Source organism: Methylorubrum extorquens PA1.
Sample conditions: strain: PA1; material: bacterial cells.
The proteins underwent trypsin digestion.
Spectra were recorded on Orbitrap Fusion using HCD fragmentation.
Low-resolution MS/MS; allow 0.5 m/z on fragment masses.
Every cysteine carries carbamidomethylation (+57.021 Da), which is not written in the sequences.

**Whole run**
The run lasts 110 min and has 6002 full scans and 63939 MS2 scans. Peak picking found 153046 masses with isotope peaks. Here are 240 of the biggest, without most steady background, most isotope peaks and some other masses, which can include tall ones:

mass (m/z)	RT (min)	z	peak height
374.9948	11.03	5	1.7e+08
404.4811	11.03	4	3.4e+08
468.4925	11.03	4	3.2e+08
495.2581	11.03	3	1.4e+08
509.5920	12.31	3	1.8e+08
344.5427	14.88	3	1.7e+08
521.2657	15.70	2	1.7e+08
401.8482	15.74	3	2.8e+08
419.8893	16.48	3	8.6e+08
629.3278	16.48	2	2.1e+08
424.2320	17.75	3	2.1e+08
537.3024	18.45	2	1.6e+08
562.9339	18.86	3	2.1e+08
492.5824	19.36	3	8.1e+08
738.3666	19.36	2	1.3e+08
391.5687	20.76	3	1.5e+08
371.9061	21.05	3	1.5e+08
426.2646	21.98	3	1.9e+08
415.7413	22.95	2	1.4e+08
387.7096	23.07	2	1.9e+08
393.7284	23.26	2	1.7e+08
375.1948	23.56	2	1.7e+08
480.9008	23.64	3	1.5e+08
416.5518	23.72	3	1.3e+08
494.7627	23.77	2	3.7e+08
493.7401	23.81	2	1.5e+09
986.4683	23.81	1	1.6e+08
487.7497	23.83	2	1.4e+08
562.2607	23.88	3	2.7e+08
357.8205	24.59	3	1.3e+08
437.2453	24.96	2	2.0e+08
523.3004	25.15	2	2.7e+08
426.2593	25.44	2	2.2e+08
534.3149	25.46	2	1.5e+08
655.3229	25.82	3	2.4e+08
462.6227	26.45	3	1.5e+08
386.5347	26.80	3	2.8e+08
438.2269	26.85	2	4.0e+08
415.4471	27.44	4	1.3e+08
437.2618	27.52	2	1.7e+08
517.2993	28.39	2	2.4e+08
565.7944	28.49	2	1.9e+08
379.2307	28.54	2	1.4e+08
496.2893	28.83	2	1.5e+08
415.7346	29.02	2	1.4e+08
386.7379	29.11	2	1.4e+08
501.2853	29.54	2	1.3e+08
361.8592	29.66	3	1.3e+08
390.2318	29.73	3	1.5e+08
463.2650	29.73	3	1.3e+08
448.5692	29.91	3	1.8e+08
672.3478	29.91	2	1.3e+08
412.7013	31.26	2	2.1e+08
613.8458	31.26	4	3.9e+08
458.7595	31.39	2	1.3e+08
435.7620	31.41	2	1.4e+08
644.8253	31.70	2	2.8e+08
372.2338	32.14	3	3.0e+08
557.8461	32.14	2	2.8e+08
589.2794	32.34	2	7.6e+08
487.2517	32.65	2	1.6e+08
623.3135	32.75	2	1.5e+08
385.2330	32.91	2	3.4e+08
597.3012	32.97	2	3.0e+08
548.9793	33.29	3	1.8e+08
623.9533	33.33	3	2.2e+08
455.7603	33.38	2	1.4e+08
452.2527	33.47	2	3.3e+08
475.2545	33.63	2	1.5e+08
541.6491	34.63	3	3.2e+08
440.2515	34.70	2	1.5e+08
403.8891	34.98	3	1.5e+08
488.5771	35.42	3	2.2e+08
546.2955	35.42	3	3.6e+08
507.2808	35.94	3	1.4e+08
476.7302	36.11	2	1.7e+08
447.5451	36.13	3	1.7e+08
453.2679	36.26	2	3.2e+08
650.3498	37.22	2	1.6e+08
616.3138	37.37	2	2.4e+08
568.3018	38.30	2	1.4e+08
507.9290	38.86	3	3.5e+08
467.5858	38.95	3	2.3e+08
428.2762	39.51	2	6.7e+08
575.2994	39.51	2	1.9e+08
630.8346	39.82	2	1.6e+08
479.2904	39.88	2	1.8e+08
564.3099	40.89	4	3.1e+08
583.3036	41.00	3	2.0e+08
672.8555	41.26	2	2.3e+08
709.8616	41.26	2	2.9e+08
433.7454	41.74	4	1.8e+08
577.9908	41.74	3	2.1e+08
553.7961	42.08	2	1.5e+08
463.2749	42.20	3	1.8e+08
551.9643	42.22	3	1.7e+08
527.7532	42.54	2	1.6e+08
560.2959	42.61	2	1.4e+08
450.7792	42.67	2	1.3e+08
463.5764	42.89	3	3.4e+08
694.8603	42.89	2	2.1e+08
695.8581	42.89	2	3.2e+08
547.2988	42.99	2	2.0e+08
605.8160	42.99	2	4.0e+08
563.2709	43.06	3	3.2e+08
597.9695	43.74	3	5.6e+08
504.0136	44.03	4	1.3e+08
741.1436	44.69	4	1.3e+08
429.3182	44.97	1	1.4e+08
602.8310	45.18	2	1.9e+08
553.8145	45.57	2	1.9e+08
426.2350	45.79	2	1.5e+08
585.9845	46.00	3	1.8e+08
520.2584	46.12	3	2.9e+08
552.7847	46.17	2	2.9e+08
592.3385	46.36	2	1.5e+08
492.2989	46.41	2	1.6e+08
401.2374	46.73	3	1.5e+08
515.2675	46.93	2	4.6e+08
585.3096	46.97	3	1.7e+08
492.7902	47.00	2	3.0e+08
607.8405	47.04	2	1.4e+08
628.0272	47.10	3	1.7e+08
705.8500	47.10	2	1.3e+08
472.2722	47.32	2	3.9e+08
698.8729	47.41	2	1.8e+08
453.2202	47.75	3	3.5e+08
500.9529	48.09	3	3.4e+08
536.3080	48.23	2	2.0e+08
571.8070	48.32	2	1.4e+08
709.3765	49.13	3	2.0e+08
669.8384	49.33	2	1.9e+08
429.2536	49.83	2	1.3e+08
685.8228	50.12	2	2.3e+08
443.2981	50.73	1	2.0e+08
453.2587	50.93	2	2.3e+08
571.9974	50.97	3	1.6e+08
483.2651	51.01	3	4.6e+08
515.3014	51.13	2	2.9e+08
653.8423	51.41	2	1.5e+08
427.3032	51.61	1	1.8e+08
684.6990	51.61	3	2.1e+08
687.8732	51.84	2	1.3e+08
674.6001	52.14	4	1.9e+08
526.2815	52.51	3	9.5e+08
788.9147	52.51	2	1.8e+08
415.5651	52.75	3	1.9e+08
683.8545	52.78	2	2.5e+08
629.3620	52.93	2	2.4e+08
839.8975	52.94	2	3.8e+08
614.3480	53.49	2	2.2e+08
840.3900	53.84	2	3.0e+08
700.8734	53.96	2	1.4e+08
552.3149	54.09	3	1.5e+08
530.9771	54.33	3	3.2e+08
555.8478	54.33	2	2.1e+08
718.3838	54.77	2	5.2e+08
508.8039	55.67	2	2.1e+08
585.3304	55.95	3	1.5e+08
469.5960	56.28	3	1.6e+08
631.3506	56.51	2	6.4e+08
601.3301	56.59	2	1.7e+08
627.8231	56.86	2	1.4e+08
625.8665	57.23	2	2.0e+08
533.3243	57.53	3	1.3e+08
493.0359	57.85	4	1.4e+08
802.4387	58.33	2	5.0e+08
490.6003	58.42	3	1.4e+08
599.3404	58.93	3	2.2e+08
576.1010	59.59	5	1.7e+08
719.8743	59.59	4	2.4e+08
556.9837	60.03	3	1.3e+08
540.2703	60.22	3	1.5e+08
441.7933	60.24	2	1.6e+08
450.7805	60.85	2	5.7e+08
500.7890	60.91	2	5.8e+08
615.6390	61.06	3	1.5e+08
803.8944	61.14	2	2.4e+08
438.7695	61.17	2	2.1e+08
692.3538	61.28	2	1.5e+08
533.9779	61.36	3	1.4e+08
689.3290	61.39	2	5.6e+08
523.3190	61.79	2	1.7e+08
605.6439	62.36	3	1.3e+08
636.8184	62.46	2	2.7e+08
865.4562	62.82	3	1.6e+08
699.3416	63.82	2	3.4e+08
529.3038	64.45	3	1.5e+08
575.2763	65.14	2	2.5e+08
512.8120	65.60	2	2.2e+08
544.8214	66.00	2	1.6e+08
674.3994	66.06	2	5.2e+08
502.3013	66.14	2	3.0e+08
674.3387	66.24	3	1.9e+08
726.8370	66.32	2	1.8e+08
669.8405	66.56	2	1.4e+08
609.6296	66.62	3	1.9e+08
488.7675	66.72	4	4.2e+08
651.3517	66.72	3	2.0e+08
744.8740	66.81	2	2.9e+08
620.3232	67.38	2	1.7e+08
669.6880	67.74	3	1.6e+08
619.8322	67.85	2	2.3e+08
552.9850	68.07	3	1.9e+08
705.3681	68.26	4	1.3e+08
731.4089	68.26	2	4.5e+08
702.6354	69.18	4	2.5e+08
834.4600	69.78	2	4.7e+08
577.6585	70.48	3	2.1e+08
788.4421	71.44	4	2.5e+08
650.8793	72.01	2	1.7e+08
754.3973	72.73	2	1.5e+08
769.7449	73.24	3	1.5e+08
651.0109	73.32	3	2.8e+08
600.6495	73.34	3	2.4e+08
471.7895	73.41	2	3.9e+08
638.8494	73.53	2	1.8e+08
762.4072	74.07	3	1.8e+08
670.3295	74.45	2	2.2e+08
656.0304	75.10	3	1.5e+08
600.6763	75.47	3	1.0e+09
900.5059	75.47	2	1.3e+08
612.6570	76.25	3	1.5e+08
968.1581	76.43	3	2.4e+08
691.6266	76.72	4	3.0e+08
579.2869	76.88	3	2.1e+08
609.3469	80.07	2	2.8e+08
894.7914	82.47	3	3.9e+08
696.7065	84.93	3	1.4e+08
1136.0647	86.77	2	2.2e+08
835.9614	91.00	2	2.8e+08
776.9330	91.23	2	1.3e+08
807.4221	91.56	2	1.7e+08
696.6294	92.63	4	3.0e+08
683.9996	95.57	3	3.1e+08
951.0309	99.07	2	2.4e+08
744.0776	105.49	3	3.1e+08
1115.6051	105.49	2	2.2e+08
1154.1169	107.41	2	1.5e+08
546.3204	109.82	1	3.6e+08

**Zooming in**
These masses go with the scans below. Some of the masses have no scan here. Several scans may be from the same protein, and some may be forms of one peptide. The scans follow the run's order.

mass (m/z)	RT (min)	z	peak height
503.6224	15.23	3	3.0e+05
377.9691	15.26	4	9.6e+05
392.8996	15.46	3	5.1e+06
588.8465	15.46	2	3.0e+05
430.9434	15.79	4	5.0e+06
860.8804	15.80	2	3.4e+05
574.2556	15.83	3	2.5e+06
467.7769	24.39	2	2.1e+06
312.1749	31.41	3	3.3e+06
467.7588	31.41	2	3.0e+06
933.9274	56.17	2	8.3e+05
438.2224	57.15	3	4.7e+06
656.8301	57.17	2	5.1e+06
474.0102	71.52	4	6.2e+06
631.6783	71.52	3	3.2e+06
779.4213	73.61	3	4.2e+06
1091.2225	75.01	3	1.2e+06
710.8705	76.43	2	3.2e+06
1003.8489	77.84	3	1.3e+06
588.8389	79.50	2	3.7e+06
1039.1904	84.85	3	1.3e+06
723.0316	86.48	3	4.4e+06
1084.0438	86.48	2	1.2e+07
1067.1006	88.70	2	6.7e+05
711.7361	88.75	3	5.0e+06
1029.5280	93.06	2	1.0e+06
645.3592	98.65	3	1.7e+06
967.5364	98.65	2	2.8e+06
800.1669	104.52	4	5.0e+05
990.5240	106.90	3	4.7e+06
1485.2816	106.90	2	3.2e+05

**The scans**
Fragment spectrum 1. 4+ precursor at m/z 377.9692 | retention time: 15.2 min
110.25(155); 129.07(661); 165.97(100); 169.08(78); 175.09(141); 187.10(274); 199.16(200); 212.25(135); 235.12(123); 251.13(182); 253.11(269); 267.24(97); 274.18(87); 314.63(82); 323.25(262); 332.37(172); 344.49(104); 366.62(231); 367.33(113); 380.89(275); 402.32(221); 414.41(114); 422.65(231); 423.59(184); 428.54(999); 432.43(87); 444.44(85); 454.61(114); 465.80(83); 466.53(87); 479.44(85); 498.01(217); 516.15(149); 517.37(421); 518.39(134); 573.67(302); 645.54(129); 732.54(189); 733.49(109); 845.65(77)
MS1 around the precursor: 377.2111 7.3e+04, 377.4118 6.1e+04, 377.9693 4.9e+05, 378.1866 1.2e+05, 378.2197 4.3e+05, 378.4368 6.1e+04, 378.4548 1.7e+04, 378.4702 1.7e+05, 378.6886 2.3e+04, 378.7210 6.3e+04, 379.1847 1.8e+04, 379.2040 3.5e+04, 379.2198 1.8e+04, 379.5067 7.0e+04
Fragment annotation: 428.54 y11^3 | 517.37 y4 | 573.67 y10^2 | 323.25 y5^2 | 402.32 y3 | 199.16 a2 | 732.54 y6 | 110.25 immonium H | 516.15 y9^2 | 175.09 y1 | 645.54 y5 | 733.49 y6 M+1 | 344.49 y9^3 | 274.18 y2 | 479.44 b4 | 845.65 y7
Candidate peptides:
  LLHDGKLSKDQVR, confident, 99%

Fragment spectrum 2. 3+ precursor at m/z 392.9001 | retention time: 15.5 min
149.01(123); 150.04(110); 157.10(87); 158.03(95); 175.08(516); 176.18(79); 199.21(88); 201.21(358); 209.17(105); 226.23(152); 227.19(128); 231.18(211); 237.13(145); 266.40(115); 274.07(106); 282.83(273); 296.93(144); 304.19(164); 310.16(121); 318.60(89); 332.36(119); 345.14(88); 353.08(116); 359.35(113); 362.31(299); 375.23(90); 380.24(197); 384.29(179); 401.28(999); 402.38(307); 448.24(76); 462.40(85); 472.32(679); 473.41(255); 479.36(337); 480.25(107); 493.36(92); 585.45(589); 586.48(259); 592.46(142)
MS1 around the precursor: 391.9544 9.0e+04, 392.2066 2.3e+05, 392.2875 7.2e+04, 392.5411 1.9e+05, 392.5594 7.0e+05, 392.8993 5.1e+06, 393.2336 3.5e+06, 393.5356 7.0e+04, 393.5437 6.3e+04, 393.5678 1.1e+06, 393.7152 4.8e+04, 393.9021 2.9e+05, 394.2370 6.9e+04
Fragment annotation: 401.28 y3 | 472.32 y4 | 585.45 y5 | 175.08 y1 | 201.21 y3^2 | 479.36 b4 | 402.38 y3 M+1 | 586.48 y5 M+1 | 473.41 y4 M+1 | 380.24 b3 | 384.29 y3-NH3 | 304.19 y2 | 296.93 b5^2 | 592.46 b5 | 480.25 b4 M+1
Candidate peptides:
  NKHVLLAPER, confident, 99%

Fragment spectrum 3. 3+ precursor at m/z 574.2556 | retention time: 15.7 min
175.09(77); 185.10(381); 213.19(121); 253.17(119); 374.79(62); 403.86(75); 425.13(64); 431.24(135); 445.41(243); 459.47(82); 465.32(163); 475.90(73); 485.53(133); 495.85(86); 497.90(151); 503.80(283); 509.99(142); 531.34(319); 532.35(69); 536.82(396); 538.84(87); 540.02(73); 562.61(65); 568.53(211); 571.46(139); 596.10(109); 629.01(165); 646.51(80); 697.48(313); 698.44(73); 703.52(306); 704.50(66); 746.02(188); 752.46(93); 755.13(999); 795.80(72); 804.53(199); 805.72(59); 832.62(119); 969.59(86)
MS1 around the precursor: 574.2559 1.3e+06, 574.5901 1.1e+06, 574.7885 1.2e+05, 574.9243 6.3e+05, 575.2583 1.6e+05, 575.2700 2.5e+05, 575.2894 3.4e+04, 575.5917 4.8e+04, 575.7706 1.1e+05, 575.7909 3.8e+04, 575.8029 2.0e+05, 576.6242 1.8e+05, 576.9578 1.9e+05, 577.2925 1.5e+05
Fragment annotation: 755.13 y14^2 | 536.82 y15^3 | 185.10 a2 | 531.34 y5 | 697.48 y13^2 | 703.52 y7 | 503.80 y14^3 | 445.41 b8^2 | 568.53 prec-H2O^3 | 804.53 y15^2 | 746.02 y14-H2O^2 | 629.01 y12^2 | 465.32 b4 | 509.99 b9^2 | 571.46 y11^2 | 485.53 y9^2 | 213.19 b2 | 832.62 y8 | 596.10 b11^2 | 752.46 b7 | 969.59 y9 | 646.51 y6 | 175.09 y1 | 532.35 y5 M+1 | 704.50 y7 M+1
Candidate peptides:
  IVDHDGDHEGDGGIER, confident, 99%

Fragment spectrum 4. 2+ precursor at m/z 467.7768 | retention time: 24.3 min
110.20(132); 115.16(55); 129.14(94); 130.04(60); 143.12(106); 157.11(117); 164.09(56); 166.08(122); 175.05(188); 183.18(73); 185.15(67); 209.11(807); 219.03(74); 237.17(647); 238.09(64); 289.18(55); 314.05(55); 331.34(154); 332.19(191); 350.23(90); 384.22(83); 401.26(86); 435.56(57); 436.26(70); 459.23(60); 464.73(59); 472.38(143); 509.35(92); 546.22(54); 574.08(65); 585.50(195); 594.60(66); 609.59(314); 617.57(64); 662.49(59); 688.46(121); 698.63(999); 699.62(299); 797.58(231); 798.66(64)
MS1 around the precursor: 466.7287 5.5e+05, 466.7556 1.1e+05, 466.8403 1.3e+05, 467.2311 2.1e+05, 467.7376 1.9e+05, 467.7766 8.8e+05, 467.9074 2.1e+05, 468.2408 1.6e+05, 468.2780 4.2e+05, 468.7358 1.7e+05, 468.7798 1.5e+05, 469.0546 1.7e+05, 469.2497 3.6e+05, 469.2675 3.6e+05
Against scan 2, this peptide measures about 242.14 Da lighter. The peaks in common include that scan's y1, y3, y4 and y5. Shifted by that mass: that scan's b4 to 237.17 (b2 here), b5 to 350.23 (b3 here).
Fragment annotation: 698.63 y6 | 209.11 a2 | 237.17 b2 | 699.62 y6 M+1 | 797.58 y7 | 585.50 y5 | 332.19 b3-H2O | 175.05 y1 | 472.38 y4 | 157.11 y1-H2O | 350.23 b3 | 401.26 y3 | 384.22 y3-NH3 | 219.03 b2-H2O | 798.66 y7 M+1
Candidate peptides:
  HVLLAPER, confident, 99%

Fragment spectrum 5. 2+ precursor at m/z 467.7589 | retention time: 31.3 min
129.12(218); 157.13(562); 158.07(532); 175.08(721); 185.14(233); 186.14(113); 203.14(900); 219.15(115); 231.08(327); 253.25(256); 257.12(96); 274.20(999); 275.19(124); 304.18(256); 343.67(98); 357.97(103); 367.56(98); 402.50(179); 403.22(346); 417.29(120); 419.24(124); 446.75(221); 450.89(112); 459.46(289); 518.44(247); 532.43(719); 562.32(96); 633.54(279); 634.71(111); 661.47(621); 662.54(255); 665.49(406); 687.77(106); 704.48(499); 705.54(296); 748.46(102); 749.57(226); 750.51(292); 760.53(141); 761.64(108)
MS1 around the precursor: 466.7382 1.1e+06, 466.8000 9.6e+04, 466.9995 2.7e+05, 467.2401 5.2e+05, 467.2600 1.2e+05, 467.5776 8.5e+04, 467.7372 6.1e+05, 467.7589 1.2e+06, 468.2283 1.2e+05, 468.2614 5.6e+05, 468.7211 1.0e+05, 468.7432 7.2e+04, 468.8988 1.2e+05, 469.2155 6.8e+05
Fragment annotation: 274.20 y2 | 175.08 y1 | 532.43 b4 | 661.47 b5 | 157.13 y1-H2O | 665.49 y5 | 403.22 y3 | 253.25 b2-NH3 | 662.54 b5 M+1 | 518.44 y4 | 760.53 b6 | 417.29 b3
Candidate peptides:
  LRFDEVR, confident, 99%

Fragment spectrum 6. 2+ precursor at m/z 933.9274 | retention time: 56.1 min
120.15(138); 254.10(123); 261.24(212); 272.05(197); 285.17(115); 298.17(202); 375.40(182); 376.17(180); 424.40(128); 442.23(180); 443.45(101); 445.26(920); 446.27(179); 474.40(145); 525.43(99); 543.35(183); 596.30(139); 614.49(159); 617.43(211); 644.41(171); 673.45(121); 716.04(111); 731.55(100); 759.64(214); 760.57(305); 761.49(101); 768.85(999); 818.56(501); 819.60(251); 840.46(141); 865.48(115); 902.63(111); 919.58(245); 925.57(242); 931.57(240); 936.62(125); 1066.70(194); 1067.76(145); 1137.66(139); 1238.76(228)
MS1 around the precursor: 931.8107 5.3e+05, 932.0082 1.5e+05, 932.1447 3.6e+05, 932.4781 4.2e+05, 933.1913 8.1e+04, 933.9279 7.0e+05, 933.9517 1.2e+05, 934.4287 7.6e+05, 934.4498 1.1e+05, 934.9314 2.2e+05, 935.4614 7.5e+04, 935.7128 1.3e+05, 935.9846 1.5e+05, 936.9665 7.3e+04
Fragment annotation: 445.26 y4 | 818.56 y8 | 819.60 y8 M+1 | 919.58 b9-NH3 | 931.57 y9 | 261.24 y2 | 617.43 y6 | 543.35 y5-NH3 | 446.27 y4 M+1 | 120.15 immonium F | 936.62 b9 | 716.04 y14^2 | 731.55 y7
Candidate peptides:
  DSSFNGTNLISNGDPSNK, fairly confident, 90%

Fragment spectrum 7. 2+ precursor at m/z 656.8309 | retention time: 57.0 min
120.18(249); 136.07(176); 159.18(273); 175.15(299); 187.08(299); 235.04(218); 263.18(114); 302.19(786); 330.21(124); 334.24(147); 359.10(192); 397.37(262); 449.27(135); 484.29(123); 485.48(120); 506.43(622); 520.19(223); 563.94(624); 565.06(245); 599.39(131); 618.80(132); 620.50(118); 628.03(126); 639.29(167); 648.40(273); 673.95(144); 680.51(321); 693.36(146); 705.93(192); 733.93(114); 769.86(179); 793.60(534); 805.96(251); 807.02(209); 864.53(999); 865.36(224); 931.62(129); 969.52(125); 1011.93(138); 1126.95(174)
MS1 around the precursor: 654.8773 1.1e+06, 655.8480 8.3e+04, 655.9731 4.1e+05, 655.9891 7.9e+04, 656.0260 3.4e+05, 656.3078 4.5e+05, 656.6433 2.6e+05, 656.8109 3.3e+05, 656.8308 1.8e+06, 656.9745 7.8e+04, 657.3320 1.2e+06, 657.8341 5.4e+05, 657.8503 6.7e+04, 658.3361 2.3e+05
Fragment annotation: 864.53 y7 | 302.19 b3 | 563.94 y9^2 | 506.43 y8^2 | 793.60 y6 | 680.51 y5 | 187.08 b2 | 175.15 y1 | 159.18 a2 | 397.37 y6^2 | 120.18 immonium F | 865.36 y7 M+1 | 520.19 b5 | 136.07 immonium Y | 449.27 b4 | 599.39 y10^2
Candidate peptides:
  DADFALDYVKR, confident, 99%

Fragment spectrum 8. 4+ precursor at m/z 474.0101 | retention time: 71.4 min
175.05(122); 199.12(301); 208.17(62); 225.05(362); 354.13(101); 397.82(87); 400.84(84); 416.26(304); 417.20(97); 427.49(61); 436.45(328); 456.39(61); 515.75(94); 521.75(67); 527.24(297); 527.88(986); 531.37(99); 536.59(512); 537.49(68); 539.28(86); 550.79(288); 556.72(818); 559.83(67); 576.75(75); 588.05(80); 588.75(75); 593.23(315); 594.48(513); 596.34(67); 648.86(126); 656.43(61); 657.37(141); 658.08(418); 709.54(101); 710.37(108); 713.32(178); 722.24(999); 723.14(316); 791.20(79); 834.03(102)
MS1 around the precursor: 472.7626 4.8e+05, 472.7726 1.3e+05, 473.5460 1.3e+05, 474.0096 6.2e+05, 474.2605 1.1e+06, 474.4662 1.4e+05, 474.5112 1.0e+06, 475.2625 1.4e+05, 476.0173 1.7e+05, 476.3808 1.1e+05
Fragment annotation: 722.24 y13^2 | 556.72 y15^3 | 536.59 y10^2 | 436.45 y8^2 | 593.23 y11^2 | 416.26 y4 | 199.12 a2 | 657.37 y12^2 | 175.05 y1 | 834.03 y15^2 | 709.54 b6 | 531.37 y5 | 417.20 y4 M+1 | 400.84 y7^2 | 427.49 y8-H2O^2
Candidate peptides:
  LLSHEELEAALRDIGAR, confident, 99%

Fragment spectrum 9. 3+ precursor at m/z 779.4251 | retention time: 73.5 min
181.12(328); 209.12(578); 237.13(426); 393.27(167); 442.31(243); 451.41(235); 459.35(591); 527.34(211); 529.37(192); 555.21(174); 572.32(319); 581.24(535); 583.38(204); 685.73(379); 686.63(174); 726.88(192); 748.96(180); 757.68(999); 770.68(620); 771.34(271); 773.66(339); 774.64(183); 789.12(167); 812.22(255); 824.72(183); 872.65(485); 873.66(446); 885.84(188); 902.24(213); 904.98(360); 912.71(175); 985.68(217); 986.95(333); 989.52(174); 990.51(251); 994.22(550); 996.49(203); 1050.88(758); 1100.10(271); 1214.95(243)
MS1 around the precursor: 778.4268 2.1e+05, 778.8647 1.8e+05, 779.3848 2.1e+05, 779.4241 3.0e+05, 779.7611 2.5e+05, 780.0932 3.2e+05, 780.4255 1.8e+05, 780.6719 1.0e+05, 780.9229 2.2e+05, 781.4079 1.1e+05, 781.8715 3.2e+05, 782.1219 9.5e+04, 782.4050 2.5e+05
Fragment annotation: 1050.88 y19^2 | 209.12 a2 | 994.22 y18^2 | 237.13 b2 | 773.66 prec-H2O^3 | 1100.10 y20^2 | 812.22 b14^2 | 902.24 y16^2 | 529.37 y5 or y10^2 | 989.52 b18^2 or a9 | 789.12 y14^2
Candidate peptides:
  HVLLAPERTFDLDDNAVAVLK, fairly confident, 90%

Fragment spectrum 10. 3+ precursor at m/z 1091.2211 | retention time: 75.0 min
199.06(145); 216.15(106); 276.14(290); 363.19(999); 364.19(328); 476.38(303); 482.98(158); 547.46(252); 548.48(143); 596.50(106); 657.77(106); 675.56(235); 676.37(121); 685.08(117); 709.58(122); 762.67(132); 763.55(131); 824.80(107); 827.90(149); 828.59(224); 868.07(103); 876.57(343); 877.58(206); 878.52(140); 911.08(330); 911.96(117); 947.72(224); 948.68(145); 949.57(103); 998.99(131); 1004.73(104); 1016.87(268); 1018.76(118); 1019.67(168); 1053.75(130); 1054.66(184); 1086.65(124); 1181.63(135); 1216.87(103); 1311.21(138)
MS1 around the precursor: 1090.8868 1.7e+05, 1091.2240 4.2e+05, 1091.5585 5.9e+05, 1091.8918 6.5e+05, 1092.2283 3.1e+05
Fragment annotation: 363.19 y3 | 876.57 y8 | 364.19 y3 M+1 | 476.38 y4 | 276.14 y2 | 547.46 y5 | 675.56 y6 | 947.72 y9 | 877.58 y8 M+1 | 827.90 b16^2 | 948.68 y9 M+1 | 762.67 y7 | 998.99 b19^2 | 1053.75 b10 | 709.58 b6 | 676.37 y6 M+1 | 1018.76 y10 | 824.80 b7 | 596.50 b5
Candidate peptides:
  RLVNILDTGASNLTNADLNEEAANSQALSTR, confident, 99%

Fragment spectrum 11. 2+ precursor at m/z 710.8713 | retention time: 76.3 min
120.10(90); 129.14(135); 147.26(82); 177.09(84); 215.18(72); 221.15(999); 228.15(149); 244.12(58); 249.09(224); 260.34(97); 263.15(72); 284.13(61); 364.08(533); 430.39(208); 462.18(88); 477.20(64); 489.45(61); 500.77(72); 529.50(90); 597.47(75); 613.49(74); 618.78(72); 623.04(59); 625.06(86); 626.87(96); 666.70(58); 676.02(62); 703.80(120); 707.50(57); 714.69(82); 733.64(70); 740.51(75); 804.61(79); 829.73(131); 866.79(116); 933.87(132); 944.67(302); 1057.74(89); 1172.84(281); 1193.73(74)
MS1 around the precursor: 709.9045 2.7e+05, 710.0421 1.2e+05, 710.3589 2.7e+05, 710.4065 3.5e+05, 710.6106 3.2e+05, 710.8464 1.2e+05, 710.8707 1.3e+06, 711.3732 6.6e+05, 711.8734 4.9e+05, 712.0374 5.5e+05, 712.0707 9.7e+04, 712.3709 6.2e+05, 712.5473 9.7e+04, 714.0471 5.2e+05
Fragment annotation: 221.15 a2 | 944.67 y9 | 1172.84 y11 | 249.09 b2 | 430.39 y4 | 829.73 y8 | 260.34 y2 | 120.10 immonium F | 529.50 y5 | 1057.74 y10 | 714.69 y7 | 147.26 y1 | 707.50 b6
Candidate peptides:
  TFDLDDNAVAVLK, confident, 99%

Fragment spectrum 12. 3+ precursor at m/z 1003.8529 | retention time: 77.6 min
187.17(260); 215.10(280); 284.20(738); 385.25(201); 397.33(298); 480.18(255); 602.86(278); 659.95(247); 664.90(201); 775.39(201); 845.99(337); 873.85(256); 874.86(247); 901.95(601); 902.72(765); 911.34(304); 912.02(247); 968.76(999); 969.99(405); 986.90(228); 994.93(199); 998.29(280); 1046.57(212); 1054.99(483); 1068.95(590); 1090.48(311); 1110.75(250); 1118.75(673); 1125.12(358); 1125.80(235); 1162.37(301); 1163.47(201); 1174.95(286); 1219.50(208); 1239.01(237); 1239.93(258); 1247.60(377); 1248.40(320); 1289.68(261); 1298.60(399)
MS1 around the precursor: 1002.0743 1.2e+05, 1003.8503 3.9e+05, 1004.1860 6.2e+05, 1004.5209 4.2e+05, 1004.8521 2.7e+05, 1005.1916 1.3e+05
Fragment annotation: 968.76 y18^2 | 284.20 b3-H2O | 1118.75 y22^2 | 1054.99 y20^2 | 1298.60 y26^2 | 1247.60 y25^2 | 1090.48 y21^2 | 911.34 y17^2 | 1162.37 y23^2 | 397.33 b4-H2O | 215.10 b2 | 998.29 prec-H2O^3 | 602.86 y11^2 | 187.17 a2 | 1239.01 y25-H2O^2 or y25-NH3^2 | 1125.80 b23^2 | 1046.57 a12 | 1219.50 y24^2 | 775.39 y23^3 | 994.93 y19-H2O^2
Candidate peptides:
  LTSITGNSGATAN[Deamidated]GQGNFLLDTDIKGTLTK, tentative, 55%
  LTSITGNSGATANGQGN[Deamidated]FLLDTDIKGTLTK, doubtful, 20%
  LTSITGNSGATANGQ[Deamidated]GNFLLDTDIKGTLTK, doubtful, 5%
The fragments leave the site open.

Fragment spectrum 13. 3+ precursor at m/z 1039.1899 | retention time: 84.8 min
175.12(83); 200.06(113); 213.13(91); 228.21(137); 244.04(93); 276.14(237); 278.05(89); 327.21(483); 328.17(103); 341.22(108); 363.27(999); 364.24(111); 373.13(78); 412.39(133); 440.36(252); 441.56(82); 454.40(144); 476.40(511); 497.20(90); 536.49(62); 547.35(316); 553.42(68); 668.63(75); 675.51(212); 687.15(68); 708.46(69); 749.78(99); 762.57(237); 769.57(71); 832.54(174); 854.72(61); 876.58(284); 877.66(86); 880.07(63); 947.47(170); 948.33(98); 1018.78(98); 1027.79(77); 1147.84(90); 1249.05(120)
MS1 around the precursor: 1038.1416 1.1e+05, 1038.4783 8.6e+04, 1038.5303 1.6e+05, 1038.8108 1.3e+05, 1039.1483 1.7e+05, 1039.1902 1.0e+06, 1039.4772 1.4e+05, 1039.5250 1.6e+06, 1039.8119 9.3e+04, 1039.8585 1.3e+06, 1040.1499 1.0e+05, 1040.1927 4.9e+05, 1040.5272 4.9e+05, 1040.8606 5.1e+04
Against scan 10, this peptide measures about 156.09 Da lighter. Shared peaks include scan 10's y3, y4, y5, y6, y7, y8, y9 and y10. Moved by the same mass, divided by the ion's charge: that scan's b5 to 440.36 (b4 here), b6 to 553.42 (b5 here), b7 to 668.63 (b6 here), b16^2 to 749.78 (b15^2 here).
Fragment annotation: 363.27 y3 | 476.40 y4 | 327.21 b3 | 547.35 y5 | 876.58 y8 | 440.36 b4 | 762.57 y7 | 276.14 y2 | 675.51 y6 | 947.47 y9 | 412.39 a4 | 364.24 y3 M+1 | 749.78 b15^2 | 1018.78 y10 | 948.33 y9 M+1 | 213.13 b2 | 1147.84 y11 | 877.66 y8 M+1 | 175.12 y1 | 668.63 b6 | 769.57 b7 | 553.42 b5 | 536.49 b5-NH3 | 854.72 b17-H2O^2
Candidate peptides:
  LVNILDTGASNLTNADLNEEAANSQALSTR, confident, 99%

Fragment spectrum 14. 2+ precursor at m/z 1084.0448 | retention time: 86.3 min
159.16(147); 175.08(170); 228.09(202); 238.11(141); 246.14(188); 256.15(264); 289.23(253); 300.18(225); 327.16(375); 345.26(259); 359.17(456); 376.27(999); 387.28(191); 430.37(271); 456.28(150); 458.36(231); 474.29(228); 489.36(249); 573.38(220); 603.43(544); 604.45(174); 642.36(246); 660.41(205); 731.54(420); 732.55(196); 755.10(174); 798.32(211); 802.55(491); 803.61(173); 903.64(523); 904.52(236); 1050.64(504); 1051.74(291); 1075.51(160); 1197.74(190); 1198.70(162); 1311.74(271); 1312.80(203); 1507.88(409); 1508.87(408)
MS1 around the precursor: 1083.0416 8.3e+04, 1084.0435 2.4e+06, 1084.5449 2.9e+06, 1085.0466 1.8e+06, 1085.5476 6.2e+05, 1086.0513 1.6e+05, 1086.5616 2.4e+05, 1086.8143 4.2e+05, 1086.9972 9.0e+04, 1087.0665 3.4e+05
Fragment annotation: 376.27 y3 | 603.43 y5 | 903.64 y8 | 1050.64 y9 | 802.55 y7 | 731.54 y6 | 1507.88 y13 | 1508.87 y13 M+1 | 327.16 b4-H2O | 1051.74 y9 M+1 | 1311.74 y11 | 430.37 a5 | 256.15 b3-H2O | 345.26 b4 | 289.23 y2 | 489.36 y4 | 642.36 b7-H2O | 904.52 y8 M+1 | 458.36 b5 | 573.38 b6 | 798.32 y14^2 | 660.41 b7 | 1312.80 y11 M+1 | 732.55 y6 M+1 | 1197.74 y10 | 246.14 a3 | 604.45 y5 M+1 | 803.61 y7 M+1 | 175.08 y1 | 1198.70 y10 M+1 | 159.16 a2
Candidate peptides:
  VSSALDSPVNFFTAQNLSNR, confident, 99%

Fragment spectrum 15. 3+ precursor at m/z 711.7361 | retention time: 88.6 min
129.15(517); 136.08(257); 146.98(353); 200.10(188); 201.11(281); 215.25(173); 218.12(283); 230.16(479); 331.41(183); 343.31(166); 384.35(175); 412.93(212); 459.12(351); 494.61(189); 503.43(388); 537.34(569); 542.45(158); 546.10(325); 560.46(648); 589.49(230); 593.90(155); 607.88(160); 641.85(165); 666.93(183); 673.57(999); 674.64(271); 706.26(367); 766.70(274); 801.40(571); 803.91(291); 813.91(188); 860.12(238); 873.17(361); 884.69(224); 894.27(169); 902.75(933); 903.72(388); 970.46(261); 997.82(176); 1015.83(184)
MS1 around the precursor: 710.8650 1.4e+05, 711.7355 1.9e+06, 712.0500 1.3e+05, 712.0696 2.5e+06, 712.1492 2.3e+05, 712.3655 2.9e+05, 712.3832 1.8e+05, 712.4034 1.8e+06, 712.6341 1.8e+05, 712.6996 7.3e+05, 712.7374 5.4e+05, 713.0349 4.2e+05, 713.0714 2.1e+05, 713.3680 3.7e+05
Fragment annotation: 673.57 y6 | 560.46 y5 | 801.40 y7 | 129.15 y1-H2O | 230.16 y4^2 | 503.43 b9^2 | 146.98 y1 | 459.12 y4 | 218.12 y2 | 201.11 y2-NH3 | 674.64 y6 M+1 | 136.08 immonium Y | 200.10 b2 | 1015.83 y9 | 331.41 y3 | 666.93 b12^2 | 384.35 b4 | 542.45 y5-H2O
Candidate peptides:
  AKLAEQYNSLLTQITQLAK, confident, 99%

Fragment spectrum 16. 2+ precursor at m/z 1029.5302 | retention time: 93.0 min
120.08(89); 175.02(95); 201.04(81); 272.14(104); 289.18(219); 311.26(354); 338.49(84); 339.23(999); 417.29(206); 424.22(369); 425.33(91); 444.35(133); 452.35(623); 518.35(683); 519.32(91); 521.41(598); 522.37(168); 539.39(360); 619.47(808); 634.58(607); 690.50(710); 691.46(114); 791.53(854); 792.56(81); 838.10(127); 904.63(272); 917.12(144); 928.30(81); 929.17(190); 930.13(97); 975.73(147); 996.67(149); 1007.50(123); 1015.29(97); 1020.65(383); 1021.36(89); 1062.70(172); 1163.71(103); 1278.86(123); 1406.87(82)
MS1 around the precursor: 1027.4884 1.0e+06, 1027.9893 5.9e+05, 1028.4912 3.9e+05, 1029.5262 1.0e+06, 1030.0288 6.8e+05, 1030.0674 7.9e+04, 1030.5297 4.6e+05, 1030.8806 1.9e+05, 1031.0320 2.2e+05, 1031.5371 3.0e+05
Fragment annotation: 339.23 b3 | 791.53 y7 | 619.47 y5 | 690.50 y6 | 518.35 y4 | 452.35 b4 | 521.41 b5-H2O | 1020.65 prec-H2O^2 | 539.39 b5 | 311.26 a3 | 904.63 y8 | 289.18 y2 | 417.29 y3 | 1062.70 y10 | 996.67 b9 | 975.73 y9 | 917.12 y17^2 | 1278.86 y12 | 691.46 y6 M+1 | 1163.71 y11 | 519.32 y4 M+1 | 1406.87 y13 | 792.56 y7 M+1
Candidate peptides:
  [Gln->pyro-Glu]-QNLLSLQDTSALTATTQNR, confident, 99%

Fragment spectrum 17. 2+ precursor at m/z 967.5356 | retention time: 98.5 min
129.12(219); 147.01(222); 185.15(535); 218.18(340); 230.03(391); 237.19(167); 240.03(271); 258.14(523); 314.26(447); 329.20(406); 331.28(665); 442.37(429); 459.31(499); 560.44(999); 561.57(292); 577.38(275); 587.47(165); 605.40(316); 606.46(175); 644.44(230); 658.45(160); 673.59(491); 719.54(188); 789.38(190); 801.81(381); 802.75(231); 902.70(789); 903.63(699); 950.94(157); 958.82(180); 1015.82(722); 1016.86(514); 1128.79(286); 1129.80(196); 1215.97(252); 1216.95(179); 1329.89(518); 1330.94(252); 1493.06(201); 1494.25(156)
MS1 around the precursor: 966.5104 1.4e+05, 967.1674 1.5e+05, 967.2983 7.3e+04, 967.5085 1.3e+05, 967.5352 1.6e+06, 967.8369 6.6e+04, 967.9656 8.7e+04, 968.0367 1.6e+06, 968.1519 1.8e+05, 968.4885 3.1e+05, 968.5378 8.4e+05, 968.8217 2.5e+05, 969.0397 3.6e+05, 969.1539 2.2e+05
Relative to scan 15, this peptide measures about 199.13 Da lighter. The peaks in common include scan 15's y1, y2, y3, y4, y5, y6, y7 and y9. Shifted by that mass: scan 15's b4 to 185.15 (b2 here).
Fragment annotation: 560.44 y5 | 902.70 y8 | 1015.82 y9 | 331.28 y3 | 185.15 b2 | 1329.89 y12 | 1016.86 y9 M+1 | 459.31 y4 | 673.59 y6 | 314.26 b3 | 442.37 b4 | 801.81 y7 | 218.18 y2 | 605.40 b5 | 561.57 y5 M+1 | 1128.79 y10 | 577.38 a5 | 1330.94 y12 M+1 | 1215.97 y11 | 802.75 y7 M+1 | 147.01 y1 | 129.12 y1-H2O | 1493.06 y13 | 1129.80 y10 M+1 | 789.38 b7-NH3 | 719.54 b6 | 958.82 prec-H2O^2 | 1216.95 y11 M+1 | 587.47 b5-H2O | 1494.25 y13 M+1
Candidate peptides:
  LAEQYNSLLTQITQLAK, confident, 99%

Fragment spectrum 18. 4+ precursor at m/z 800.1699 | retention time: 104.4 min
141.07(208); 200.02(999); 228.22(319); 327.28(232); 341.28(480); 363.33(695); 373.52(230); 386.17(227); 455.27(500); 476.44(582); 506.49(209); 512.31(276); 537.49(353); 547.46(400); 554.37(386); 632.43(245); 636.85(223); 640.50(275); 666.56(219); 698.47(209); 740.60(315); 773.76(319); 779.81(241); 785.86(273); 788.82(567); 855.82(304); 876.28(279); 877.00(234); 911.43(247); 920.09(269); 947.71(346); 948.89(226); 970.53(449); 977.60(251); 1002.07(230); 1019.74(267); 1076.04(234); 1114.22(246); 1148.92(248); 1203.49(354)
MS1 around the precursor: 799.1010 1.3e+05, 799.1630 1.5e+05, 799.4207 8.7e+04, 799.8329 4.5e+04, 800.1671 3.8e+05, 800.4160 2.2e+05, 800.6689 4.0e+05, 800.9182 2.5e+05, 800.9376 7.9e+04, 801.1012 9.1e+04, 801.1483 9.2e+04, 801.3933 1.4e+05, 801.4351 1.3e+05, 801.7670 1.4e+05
Fragment annotation: 200.02 a2 | 363.33 y3 | 476.44 y4 | 455.27 b4 | 341.28 b3 | 547.46 y5 | 554.37 b5 | 947.71 y9 | 228.22 b2 | 855.82 b17^2 | 948.89 y9 M+1 | 506.49 b10^2
Candidate peptides:
  NLINVLDTGAANLTNADLNLEAANSQALSTR, fairly confident, 90%

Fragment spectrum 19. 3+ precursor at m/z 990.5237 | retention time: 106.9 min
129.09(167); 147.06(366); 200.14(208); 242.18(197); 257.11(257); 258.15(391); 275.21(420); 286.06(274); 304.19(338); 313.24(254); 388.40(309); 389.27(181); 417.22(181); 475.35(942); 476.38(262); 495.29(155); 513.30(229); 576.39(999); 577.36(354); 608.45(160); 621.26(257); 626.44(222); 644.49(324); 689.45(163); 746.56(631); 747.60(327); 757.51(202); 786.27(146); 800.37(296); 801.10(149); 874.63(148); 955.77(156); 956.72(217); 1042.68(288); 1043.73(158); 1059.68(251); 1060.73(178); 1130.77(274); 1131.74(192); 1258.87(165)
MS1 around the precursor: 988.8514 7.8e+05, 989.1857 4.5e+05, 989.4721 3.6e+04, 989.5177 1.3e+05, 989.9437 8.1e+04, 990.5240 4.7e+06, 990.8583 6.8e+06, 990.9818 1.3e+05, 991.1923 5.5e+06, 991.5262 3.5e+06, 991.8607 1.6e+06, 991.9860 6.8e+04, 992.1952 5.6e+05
Fragment annotation: 576.39 y5 | 475.35 y4 | 746.56 y7 | 275.21 y2 | 147.06 y1 | 577.36 y5 M+1 | 304.19 b3 | 747.60 y7 M+1 | 644.49 b7 | 388.40 y3 | 800.37 b17^2 | 1042.68 b11 | 1130.77 y11 | 476.38 y4 M+1 | 1059.68 y10 | 513.30 b6-H2O | 626.44 b7-H2O | 757.51 b8 | 1131.74 y11 M+1 | 417.22 b4 | 1060.73 y10 M+1 | 1258.87 y12 | 689.45 y6 | 1043.73 b11 M+1 | 874.63 y8 | 786.27 y15^2
Candidate peptides:
  STDLGGLLDGISNGVQAIQAANQGITSIQK, confident, 99%

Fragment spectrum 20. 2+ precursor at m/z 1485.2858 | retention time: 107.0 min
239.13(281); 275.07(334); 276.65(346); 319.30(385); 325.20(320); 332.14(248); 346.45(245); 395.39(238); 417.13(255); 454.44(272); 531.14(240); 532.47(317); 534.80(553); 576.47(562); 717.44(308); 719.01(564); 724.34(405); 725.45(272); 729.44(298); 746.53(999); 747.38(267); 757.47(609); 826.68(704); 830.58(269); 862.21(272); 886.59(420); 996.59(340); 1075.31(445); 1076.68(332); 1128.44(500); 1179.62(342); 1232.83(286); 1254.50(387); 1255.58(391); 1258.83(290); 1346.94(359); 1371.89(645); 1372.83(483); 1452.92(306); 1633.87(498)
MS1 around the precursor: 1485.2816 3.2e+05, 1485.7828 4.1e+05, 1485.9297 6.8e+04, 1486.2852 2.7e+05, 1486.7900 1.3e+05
Same neutral mass as scan 19, at another charge and at about the same time. Recurring here: scan 19's b4, b8, y2, y5, y7 and y12.
Fragment annotation: 746.53 y7 | 1371.89 y13 | 757.47 b8 | 576.47 y5 | 1372.83 y13 M+1 | 275.07 y2 | 729.44 a8 or y7-NH3 | 1258.83 y12 | 747.38 y7 M+1 | 417.13 b4 | 531.14 b6
Candidate peptides:
  STDLGGLLDGISNGVQAIQAANQGITSIQK, fairly confident, 90%

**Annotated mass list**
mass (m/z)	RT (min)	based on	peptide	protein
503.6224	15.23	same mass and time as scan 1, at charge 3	LLHDGKLSKDQVR	pqqCD
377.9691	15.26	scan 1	LLHDGKLSKDQVR	pqqCD
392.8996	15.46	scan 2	NKHVLLAPER	pqqCD
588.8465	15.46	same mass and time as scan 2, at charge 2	NKHVLLAPER	pqqCD
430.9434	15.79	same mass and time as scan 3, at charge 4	IVDHDGDHEGDGGIER	pqqCD
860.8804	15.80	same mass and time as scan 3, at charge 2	IVDHDGDHEGDGGIER	pqqCD
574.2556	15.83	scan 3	IVDHDGDHEGDGGIER	pqqCD
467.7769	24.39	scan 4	HVLLAPER	pqqCD
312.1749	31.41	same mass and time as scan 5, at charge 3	LRFDEVR	pqqCD
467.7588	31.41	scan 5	LRFDEVR	pqqCD
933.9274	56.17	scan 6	DSSFNGTNLISNGDPSNK	Flagellin (B7KRS6)
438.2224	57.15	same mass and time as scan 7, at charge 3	DADFALDYVKR	pqqCD
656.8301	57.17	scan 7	DADFALDYVKR	pqqCD
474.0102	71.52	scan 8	LLSHEELEAALRDIGAR	pqqCD
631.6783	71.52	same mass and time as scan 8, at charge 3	LLSHEELEAALRDIGAR	pqqCD
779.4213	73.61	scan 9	HVLLAPERTFDLDDNAVAVLK	pqqCD
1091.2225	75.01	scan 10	RLVNILDTGASNLTNADLNEEAANSQALSTR	Flagellin (B7KRS6)
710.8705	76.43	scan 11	TFDLDDNAVAVLK	pqqCD
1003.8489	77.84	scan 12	LTSITGNSGATAN[Deamidated]GQGNFLLDTDIKGTLTK (site uncertain)	Flagellin (B7KRS6)
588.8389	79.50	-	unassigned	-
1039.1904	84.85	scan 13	LVNILDTGASNLTNADLNEEAANSQALSTR	Flagellin (B7KRS6)
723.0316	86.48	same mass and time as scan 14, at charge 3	VSSALDSPVNFFTAQNLSNR	Flagellin (B7KRS6)
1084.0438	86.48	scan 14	VSSALDSPVNFFTAQNLSNR	Flagellin (B7KRS6)
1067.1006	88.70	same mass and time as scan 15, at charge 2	AKLAEQYNSLLTQITQLAK	Flagellin (B7KRS6)
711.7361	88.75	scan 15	AKLAEQYNSLLTQITQLAK	Flagellin (B7KRS6)
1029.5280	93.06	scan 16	[Gln->pyro-Glu]-QNLLSLQDTSALTATTQNR	Flagellin (B7KRS6)
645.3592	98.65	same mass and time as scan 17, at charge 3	LAEQYNSLLTQITQLAK	Flagellin (B7KRS6)
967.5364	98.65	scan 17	LAEQYNSLLTQITQLAK	Flagellin (B7KRS6)
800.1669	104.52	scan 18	NLINVLDTGAANLTNADLNLEAANSQALSTR	a variant or close relative of Flagellin (B7KRS6)
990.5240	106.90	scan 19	STDLGGLLDGISNGVQAIQAANQGITSIQK	Flagellin (B7KRS6)
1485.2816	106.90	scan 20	STDLGGLLDGISNGVQAIQAANQGITSIQK	Flagellin (B7KRS6)

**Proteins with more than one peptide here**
- Scans 1, 2, 3, 4, 5, 7, 8, 9 and 11: 9 peptides of Pyrroloquinoline-quinone synthase (pqqCD, A0A2N9ATT5, Methylorubrum extorquens). These scans cover residues 16-32, 43-55, 92-107, 197-207 and 298-327 of its 372 residues.
- Scans 6, 10, 12, 13, 14, 15, 16, 17, 18, 19 and 20: 10 peptides of Flagellin (Mchl_1408, B7KRS6, Methylorubrum extorquens) or of its close relatives.